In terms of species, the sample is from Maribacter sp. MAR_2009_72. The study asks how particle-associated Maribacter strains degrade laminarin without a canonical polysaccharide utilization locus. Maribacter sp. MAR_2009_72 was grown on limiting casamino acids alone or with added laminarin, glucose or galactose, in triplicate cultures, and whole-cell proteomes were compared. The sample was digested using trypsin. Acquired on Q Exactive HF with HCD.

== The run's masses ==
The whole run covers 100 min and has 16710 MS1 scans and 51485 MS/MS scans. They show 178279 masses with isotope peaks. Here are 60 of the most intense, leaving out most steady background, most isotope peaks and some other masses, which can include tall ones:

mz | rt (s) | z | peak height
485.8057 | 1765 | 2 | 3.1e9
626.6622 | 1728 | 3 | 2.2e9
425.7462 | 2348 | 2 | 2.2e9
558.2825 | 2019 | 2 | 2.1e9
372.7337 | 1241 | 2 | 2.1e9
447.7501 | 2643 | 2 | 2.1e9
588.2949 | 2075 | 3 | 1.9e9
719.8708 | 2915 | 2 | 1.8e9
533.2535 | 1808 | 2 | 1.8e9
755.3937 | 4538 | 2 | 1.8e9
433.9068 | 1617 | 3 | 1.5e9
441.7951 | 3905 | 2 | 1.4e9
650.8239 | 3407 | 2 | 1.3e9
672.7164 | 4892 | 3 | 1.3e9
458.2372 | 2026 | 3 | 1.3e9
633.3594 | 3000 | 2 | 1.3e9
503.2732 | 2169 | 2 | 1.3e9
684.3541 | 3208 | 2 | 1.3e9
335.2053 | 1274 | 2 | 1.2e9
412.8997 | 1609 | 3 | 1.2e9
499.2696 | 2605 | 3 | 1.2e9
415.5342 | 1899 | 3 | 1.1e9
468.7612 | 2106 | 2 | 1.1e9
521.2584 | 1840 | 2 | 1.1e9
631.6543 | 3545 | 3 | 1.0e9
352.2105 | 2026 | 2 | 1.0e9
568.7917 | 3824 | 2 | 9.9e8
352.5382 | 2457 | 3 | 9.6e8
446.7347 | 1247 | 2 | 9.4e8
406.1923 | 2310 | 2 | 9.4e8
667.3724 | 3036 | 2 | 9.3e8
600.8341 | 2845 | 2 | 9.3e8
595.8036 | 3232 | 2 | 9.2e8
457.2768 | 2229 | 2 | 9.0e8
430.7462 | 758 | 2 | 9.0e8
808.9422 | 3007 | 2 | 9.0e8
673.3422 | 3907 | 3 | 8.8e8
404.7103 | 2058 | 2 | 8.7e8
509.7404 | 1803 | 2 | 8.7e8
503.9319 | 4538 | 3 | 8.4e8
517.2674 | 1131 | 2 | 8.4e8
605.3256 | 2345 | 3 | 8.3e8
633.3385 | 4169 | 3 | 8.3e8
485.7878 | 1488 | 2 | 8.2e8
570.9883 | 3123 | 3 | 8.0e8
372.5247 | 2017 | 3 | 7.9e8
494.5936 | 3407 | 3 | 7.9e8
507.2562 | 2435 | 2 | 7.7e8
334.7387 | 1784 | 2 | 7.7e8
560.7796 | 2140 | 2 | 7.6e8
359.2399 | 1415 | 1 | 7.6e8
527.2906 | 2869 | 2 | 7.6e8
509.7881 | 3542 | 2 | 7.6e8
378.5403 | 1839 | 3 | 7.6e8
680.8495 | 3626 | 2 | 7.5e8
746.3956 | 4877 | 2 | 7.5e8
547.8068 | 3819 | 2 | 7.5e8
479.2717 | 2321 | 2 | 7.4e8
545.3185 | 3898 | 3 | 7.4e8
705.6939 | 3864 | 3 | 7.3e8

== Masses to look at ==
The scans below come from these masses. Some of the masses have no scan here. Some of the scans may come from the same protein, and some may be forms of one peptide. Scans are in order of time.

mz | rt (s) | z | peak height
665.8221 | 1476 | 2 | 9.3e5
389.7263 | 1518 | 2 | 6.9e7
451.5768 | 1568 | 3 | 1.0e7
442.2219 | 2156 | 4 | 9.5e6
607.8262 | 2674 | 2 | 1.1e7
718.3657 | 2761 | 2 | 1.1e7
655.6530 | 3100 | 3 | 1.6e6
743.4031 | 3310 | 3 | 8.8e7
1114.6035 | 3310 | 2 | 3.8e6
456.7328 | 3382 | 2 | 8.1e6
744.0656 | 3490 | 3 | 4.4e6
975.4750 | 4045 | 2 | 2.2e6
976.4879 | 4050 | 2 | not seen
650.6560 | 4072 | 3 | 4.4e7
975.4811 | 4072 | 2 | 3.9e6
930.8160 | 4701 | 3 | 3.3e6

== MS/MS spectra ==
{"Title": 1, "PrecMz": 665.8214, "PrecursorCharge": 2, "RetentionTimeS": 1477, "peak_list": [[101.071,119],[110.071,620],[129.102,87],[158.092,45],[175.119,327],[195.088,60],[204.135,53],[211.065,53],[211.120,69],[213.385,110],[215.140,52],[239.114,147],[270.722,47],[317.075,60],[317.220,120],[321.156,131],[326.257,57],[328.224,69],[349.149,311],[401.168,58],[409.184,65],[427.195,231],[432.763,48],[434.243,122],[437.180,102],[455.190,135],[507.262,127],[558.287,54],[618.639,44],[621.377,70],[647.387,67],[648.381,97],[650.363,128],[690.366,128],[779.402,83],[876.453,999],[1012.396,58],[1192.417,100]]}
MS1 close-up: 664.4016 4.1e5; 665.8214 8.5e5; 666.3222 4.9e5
Top candidate: TDTHPEGAIYAR - probable, 90%
Fragment annotation:
mz,ion
175.119,y1 +R
650.363,y6
779.402,y7 +E
876.453,y8 +P
507.262,y9^2+ +H
455.190,b4
158.092,y1-NH3
437.180,b4-H2O
427.195,a4
211.120,internal-TH-CO
239.114,internal-TH
110.071,immonium H

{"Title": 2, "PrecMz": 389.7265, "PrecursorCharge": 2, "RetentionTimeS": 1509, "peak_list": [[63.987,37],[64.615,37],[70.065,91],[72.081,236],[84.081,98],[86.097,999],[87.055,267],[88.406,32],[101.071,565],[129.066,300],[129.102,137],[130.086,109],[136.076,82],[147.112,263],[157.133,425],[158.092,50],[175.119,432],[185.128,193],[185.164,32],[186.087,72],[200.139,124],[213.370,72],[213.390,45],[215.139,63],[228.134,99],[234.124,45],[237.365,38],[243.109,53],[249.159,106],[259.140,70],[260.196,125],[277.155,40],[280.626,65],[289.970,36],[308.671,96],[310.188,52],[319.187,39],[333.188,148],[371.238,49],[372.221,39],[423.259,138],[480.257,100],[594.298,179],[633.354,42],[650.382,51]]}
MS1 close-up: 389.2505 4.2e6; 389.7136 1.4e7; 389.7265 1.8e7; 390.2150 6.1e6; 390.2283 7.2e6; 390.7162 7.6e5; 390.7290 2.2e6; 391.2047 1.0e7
Top candidate: GANIYIK - probable, 95%
Fragment annotation:
mz,ion
147.112,y1 +K
260.196,y2 +I
423.259,y3 +Y
650.382,y5 +NI
129.066,b2 +GA
243.109,b3 +N
129.102,y1-H2O
130.086,y1-NH3
633.354,y5-NH3
101.071,a2
158.092,internal-AN-CO
186.087,internal-AN
200.139,internal-NI-CO
228.134,internal-NI
249.159,internal-IY-CO
277.155,internal-IY
84.081,immonium K-NH3
86.097,immonium L/I
87.055,immonium N
136.076,immonium Y

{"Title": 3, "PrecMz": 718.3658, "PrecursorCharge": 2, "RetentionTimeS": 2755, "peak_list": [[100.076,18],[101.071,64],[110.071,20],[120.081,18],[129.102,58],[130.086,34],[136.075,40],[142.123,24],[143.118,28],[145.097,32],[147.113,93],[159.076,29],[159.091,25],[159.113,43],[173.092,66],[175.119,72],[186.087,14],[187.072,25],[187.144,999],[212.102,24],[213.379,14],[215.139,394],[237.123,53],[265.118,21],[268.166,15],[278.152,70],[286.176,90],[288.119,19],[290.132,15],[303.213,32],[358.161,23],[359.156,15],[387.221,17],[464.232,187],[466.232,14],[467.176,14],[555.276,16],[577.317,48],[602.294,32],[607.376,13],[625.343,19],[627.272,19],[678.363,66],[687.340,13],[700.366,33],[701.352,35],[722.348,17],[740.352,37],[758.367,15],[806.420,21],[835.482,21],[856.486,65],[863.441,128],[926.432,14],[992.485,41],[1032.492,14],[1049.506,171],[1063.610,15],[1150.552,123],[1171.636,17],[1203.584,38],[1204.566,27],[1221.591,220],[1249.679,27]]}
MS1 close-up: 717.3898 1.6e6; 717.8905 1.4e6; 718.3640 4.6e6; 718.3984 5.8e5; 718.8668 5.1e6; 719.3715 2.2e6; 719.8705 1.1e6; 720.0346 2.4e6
Top candidate: TIATGEGQTIWMK - secure, 99%
Fragment annotation:
mz,ion
147.113,y1 +K
278.152,y2 +M
464.232,y3 +W
577.317,y4 +I
678.363,y5 +T
806.420,y6 +Q
863.441,y7 +G
992.485,y8 +E
1049.506,y9 +G
1150.552,y10 +T
1221.591,y11 +A
215.139,b2 +TI
286.176,b3 +A
387.221,b4 +T
758.367,b8
129.102,y1-H2O
130.086,y1-NH3
1203.584,y11-H2O
1204.566,y11-NH3
602.294,y11-H2O^2+
268.166,b3-H2O
555.276,b6-H2O
740.352,b8-H2O
187.144,a2
145.097,internal-AT-CO
159.076,internal-TG
173.092,internal-AT
186.087,internal-GQ
187.072,internal-GE
288.119,internal-TGE
359.156,internal-ATGE
101.071,immonium Q
159.091,immonium W

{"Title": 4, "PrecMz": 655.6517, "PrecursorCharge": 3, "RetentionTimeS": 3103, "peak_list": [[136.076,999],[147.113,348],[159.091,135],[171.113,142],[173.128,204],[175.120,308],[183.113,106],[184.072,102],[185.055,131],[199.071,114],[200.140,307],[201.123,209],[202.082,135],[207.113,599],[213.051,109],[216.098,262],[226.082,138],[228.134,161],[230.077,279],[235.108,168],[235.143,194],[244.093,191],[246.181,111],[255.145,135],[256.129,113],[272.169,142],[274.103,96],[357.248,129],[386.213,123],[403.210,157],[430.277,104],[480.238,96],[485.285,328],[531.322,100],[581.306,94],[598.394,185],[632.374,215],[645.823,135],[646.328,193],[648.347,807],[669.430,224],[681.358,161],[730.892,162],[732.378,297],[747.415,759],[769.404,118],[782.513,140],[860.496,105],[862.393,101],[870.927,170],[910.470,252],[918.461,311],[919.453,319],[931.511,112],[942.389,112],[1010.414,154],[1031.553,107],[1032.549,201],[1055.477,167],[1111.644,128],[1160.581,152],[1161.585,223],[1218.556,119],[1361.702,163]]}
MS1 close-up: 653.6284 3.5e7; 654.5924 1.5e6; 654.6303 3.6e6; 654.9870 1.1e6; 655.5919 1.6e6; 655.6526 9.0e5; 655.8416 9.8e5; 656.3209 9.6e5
Top candidate: SFSETM[Oxidation]KDLYVYVNPR - secure, 99%
Fragment annotation:
mz,ion
175.120,y1 +R
272.169,y2 +P
386.213,y3 +N
485.285,y4 +V
648.347,y5 +Y
747.415,y6 +V
910.470,y7 +Y
235.108,b2 +SF
942.389,b8
1055.477,b9 +L
1218.556,b10 +Y
255.145,y2-NH3
207.113,a2
136.076,immonium Y

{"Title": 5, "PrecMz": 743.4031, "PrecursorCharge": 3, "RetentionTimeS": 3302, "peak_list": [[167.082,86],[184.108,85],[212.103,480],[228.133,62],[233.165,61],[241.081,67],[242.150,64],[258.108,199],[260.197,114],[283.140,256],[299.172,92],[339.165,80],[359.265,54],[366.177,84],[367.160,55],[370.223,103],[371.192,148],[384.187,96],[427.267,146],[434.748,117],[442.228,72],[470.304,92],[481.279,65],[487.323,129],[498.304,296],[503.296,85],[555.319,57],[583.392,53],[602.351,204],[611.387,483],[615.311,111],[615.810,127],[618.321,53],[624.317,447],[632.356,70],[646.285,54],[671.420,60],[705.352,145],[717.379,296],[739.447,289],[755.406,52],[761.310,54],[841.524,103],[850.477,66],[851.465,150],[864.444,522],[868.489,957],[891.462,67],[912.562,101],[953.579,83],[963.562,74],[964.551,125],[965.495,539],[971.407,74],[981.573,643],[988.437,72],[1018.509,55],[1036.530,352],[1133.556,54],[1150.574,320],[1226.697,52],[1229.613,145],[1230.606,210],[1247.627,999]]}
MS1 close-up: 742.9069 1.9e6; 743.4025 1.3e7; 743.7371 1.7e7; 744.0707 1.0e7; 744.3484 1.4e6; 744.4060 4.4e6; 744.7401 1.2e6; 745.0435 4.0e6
Top candidate: KANIAIQELPNATFDDQVLK - secure, 99%
Fragment annotation:
mz,ion
260.197,y2 +LK
359.265,y3 +V
487.323,y4 +Q
602.351,y5 +D
717.379,y6 +D
864.444,y7 +F
965.495,y8 +T
1036.530,y9 +A
1150.574,y10 +N
1247.627,y11 +P
624.317,y11^2+
427.267,b4
498.304,b5 +A
611.387,b6 +I
739.447,b7 +Q
370.223,b7^2+
868.489,b8 +E
434.748,b8^2+
981.573,b9 +L
632.356,b12^2+ +PNA
1133.556,y10-NH3
1229.613,y11-H2O
1230.606,y11-NH3
615.311,y11-H2O^2+
615.810,y11-NH3^2+
481.279,b5-NH3
850.477,b8-H2O
851.465,b8-NH3
963.562,b9-H2O
964.551,b9-NH3
583.392,a6
953.579,a9
184.108,internal-PN-CO
212.103,internal-PN
228.133,internal-NI
242.150,internal-IQ
258.108,internal-QE
283.140,internal-PNA
299.172,internal-ANI
371.192,internal-IQE
384.187,internal-PNAT
442.228,internal-AIQE
646.285,internal-PNATFD

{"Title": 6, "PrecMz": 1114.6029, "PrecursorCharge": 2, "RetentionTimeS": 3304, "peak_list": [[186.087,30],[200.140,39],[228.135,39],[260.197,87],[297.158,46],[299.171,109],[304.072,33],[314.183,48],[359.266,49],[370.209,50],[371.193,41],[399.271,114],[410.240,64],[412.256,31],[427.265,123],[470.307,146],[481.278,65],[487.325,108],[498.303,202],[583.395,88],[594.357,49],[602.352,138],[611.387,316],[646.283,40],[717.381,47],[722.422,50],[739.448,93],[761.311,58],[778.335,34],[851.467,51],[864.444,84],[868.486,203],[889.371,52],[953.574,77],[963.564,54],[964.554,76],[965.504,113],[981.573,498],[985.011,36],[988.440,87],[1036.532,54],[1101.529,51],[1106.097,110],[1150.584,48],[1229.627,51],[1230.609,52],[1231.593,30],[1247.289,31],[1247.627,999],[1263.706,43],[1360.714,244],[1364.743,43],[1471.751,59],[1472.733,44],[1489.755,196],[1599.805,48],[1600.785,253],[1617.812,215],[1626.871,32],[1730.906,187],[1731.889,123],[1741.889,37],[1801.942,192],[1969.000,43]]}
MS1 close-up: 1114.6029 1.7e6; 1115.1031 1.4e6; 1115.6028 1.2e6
Same neutral mass as scan 5, at another charge and at about the same time. The peaks in common include scan 5's y4, y5, y6, y7, y8, y9, y10 and y11.
Top candidate: KANIAIQELPNATFDDQVLK - secure, 99%
Fragment annotation:
mz,ion
260.197,y2 +LK
359.266,y3 +V
487.325,y4 +Q
602.352,y5 +D
717.381,y6 +D
864.444,y7 +F
965.504,y8 +T
1036.532,y9 +A
1150.584,y10 +N
1247.627,y11 +P
1360.714,y12 +L
1489.755,y13 +E
1617.812,y14 +Q
1730.906,y15 +I
1801.942,y16 +A
200.140,b2 +KA
314.183,b3 +N
427.265,b4 +I
498.303,b5 +A
611.387,b6 +I
739.448,b7 +Q
868.486,b8 +E
981.573,b9 +L
1263.706,b12 +PNA
1364.743,b13 +T
1626.871,b15 +FD
1741.889,b16 +D
1969.000,b18 +QV
985.011,b18^2+
470.307,y4-NH3
1229.627,y11-H2O
1230.609,y11-NH3
1471.751,y13-H2O
1472.733,y13-NH3
1599.805,y14-H2O
1600.785,y14-NH3
297.158,b3-NH3
410.240,b4-NH3
481.278,b5-NH3
594.357,b6-NH3
722.422,b7-NH3
851.467,b8-NH3
963.564,b9-H2O
964.554,b9-NH3
399.271,a4
583.395,a6
953.574,a9
1106.097,p-NH3^2+
186.087,internal-AN
228.135,internal-NI
299.171,internal-ANI
370.209,internal-ANIA
371.193,internal-IQE
412.256,internal-NIAI
646.283,internal-PNATFD

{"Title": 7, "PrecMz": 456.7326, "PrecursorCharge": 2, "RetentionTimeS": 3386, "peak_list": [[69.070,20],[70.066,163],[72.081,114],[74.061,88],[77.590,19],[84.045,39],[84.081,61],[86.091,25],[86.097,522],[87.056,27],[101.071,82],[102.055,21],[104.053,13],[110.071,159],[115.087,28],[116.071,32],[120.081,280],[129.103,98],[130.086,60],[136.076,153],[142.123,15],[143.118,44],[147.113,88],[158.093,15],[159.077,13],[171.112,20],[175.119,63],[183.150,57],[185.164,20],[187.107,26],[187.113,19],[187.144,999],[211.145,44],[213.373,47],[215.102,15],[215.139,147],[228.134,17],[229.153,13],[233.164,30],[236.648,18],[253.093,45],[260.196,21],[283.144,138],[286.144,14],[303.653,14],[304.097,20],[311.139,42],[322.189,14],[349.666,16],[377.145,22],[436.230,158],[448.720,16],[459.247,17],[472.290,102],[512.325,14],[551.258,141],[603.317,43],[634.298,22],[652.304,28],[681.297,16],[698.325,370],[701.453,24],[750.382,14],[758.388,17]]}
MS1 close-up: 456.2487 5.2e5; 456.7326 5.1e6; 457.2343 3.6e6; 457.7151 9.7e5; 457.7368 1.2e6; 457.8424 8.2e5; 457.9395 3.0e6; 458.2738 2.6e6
Top candidate: TLFDNFR - secure, 99%
Fragment annotation:
mz,ion
175.119,y1 +R
322.189,y2 +F
436.230,y3 +N
551.258,y4 +D
698.325,y5 +F
349.666,y5^2+
215.139,b2 +TL
158.093,y1-NH3
681.297,y5-NH3
74.061,a1
187.144,a2
377.145,internal-FDN
86.097,immonium L/I
87.056,immonium N
120.081,immonium F

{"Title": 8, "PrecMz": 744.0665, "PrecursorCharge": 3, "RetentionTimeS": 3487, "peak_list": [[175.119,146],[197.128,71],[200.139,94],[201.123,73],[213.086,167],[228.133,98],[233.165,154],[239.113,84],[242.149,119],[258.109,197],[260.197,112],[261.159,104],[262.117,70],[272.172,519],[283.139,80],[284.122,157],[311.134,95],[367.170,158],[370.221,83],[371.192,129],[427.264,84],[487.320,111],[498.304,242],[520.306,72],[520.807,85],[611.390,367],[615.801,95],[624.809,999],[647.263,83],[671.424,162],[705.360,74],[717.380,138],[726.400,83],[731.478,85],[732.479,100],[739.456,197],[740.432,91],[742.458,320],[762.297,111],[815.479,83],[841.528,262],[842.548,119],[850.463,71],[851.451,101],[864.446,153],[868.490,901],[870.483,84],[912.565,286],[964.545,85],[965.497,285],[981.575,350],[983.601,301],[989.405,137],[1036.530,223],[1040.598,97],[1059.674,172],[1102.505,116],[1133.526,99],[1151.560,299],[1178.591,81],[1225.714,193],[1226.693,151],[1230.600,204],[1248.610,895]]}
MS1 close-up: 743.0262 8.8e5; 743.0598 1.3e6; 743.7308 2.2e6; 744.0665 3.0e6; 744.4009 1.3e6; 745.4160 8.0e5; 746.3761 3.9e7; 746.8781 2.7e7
Top candidate: KANIAIQELPN[Deamidated]ATFDDQVLK isolated at M+1 - probable, 90%
Fragment annotation:
mz,ion
260.197,y2 +LK
487.320,y4 +QV
717.380,y6 +DD
864.446,y7 +F
965.497,y8 +T
1036.530,y9 +A
1151.560,y10 +N[Deamidated]
1248.610,y11 +P
624.809,y11^2+
200.139,b2 +KA
427.264,b4 +NI
498.304,b5 +A
611.390,b6 +I
868.490,b8 +QE
981.575,b9 +L
1230.600,y11-H2O
615.801,y11-H2O^2+
964.545,b9-NH3
213.086,internal-PN[Deamidated]
228.133,internal-NI
242.149,internal-IQ
258.109,internal-QE
284.122,internal-PN[Deamidated]A
371.192,internal-IQE
647.263,internal-PN[Deamidated]ATFD

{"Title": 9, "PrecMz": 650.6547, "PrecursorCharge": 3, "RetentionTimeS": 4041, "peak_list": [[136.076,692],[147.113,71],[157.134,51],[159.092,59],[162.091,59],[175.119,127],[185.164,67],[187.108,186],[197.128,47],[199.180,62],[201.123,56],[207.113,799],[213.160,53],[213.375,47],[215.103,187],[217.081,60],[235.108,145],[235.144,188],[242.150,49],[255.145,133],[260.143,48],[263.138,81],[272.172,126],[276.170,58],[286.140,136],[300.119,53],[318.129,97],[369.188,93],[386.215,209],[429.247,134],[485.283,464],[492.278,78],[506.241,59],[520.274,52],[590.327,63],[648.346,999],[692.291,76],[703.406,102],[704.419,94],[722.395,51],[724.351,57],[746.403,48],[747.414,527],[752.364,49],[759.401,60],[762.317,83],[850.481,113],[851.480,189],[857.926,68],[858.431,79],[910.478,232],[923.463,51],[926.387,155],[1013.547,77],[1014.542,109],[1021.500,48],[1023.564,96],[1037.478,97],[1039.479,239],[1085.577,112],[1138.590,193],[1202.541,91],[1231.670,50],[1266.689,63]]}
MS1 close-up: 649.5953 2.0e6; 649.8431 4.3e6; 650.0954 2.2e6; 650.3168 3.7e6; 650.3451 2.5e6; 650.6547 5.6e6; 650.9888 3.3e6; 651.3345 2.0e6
Top candidate: SFSETMKDLYVYVNPR isolated at M+1 - secure, 99%
Fragment annotation:
mz,ion
175.119,y1 +R
272.172,y2 +P
386.215,y3 +N
485.283,y4 +V
648.346,y5 +Y
747.414,y6 +V
910.478,y7 +Y
1023.564,y8 +L
1138.590,y9 +D
1266.689,y10 +K
857.926,y14^2+
235.108,b2 +SF
926.387,b8
1039.479,b9 +L
1202.541,b10 +Y
255.145,y2-NH3
369.188,y3-NH3
207.113,a2
217.081,internal-SE
235.144,internal-YV-CO
260.143,internal-MK
263.138,internal-YV
300.119,internal-SET-H2O
318.129,internal-SET
520.274,internal-KDLY
136.076,immonium Y
858.431,y14^2+ isotope

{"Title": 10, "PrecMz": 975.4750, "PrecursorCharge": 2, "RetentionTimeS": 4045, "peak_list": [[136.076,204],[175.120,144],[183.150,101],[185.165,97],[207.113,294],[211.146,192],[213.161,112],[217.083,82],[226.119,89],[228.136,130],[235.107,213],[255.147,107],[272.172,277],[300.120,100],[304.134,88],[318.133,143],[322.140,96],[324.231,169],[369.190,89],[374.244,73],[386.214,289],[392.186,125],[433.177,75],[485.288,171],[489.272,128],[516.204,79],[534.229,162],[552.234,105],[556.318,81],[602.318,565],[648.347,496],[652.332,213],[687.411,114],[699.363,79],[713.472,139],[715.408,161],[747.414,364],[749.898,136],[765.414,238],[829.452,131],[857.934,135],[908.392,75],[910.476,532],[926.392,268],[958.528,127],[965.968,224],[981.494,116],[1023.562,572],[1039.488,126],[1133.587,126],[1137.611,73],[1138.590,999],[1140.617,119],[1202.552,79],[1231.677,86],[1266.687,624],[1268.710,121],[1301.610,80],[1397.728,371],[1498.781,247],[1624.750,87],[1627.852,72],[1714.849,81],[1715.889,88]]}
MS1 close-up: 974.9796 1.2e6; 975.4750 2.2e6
Top candidate: SFSETMKDLYVYVNPR isolated at M+1 - secure, 99%
Fragment annotation:
mz,ion
175.120,y1 +R
272.172,y2 +P
386.214,y3 +N
485.288,y4 +V
648.347,y5 +Y
747.414,y6 +V
910.476,y7 +Y
1023.562,y8 +L
1138.590,y9 +D
1266.687,y10 +K
1397.728,y11 +M
699.363,y11^2+
1498.781,y12 +T
749.898,y12^2+
1714.849,y14 +SE
857.934,y14^2+
235.107,b2 +SF
322.140,b3 +S
552.234,b5 +ET
926.392,b8 +MKD
1039.488,b9 +L
1202.552,b10 +Y
1301.610,b11 +V
255.147,y2-NH3
369.190,y3-NH3
304.134,b3-H2O
433.177,b4-H2O
534.229,b5-H2O
908.392,b8-H2O
207.113,a2
965.968,p-H2O^2+
217.083,internal-SE
136.076,immonium Y

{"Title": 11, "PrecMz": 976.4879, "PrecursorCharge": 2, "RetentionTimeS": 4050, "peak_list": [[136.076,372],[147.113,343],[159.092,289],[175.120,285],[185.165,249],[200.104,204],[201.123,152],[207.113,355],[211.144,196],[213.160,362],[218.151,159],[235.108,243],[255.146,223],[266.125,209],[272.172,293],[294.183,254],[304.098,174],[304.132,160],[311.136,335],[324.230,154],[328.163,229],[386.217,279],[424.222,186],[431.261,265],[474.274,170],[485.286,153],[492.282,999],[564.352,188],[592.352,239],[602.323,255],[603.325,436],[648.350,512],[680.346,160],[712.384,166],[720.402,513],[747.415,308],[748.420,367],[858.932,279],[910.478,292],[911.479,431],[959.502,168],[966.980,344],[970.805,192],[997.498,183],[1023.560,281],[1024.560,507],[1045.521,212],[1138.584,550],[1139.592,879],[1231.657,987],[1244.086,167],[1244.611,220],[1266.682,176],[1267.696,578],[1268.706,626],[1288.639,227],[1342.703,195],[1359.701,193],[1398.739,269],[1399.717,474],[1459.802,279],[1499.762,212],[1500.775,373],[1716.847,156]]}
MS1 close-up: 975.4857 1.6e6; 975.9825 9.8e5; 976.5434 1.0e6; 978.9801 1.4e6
Top candidate: SFSETMKDLYVYVNPR isolated at M+3 - secure, 99%
Fragment annotation:
mz,ion
175.120,y1 +R
272.172,y2 +P
386.217,y3 +N
485.286,y4 +V
648.350,y5 +Y
747.415,y6 +V
910.478,y7 +Y
1023.560,y8 +L
1138.584,y9 +D
1266.682,y10 +K
235.108,b2 +SF
255.146,y2-NH3
304.132,b3-H2O
207.113,a2
136.076,immonium Y
748.420,y6 isotope
911.479,y7 isotope
1024.560,y8 isotope
1139.592,y9 isotope

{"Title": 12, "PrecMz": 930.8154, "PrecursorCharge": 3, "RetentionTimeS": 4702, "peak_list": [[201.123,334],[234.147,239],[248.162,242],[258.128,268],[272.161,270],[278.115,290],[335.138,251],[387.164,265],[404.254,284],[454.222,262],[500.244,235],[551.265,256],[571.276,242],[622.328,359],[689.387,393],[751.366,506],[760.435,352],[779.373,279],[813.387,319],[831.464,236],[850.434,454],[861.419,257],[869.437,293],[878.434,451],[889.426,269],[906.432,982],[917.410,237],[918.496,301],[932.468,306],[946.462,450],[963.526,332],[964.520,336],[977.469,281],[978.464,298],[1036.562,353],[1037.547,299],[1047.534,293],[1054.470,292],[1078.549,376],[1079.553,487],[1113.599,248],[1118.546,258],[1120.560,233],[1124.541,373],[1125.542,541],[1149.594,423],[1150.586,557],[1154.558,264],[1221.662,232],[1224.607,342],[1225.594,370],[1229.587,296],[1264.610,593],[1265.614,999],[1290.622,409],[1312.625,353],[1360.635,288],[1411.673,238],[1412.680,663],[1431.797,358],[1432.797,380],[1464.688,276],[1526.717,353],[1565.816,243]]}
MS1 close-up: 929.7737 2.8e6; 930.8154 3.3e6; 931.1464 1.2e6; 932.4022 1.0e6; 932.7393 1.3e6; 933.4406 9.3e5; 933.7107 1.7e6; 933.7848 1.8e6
Top candidate: GWEIKDGILTVLSSGGEESAAGGDIVTK isolated at M+1 - probable, 90%
Fragment annotation:
mz,ion
248.162,y2 +TK
689.387,y7
831.464,y9 +AA
918.496,y10 +S
1047.534,y11 +E
1290.622,y14 +GGE
1464.688,y16 +SS
1113.599,b10
1079.553,b22^2+
1360.635,y15-NH3

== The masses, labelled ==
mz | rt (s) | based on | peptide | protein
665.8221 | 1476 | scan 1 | TDTHPEGAIYAR | -
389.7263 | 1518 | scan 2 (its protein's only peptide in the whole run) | GANIYIK | Response regulator receiver domain-containing protein (A0A1H4JU59) (rests on one peptide)
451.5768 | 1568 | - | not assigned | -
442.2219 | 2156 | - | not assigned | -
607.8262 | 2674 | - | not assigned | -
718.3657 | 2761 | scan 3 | TIATGEGQTIWMK | Acyl-coenzyme A thioesterase PaaI, contains HGG motif (A0A1H4TVJ4)
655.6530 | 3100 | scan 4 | SFSETM[Oxidation]KDLYVYVNPR | -
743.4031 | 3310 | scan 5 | KANIAIQELPNATFDDQVLK | -
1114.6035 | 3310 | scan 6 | KANIAIQELPNATFDDQVLK | -
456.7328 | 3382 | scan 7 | TLFDNFR | -
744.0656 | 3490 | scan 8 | KANIAIQELPN[Deamidated]ATFDDQVLK isolated at M+1 | -
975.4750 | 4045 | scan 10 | SFSETMKDLYVYVNPR isolated at M+1 | -
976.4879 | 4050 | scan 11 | SFSETMKDLYVYVNPR isolated at M+3 | -
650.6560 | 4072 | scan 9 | SFSETMKDLYVYVNPR isolated at M+1 | -
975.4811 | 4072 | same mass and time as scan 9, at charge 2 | SFSETMKDLYVYVNPR isolated at M+1 | -
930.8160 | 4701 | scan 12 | GWEIKDGILTVLSSGGEESAAGGDIVTK isolated at M+1 | -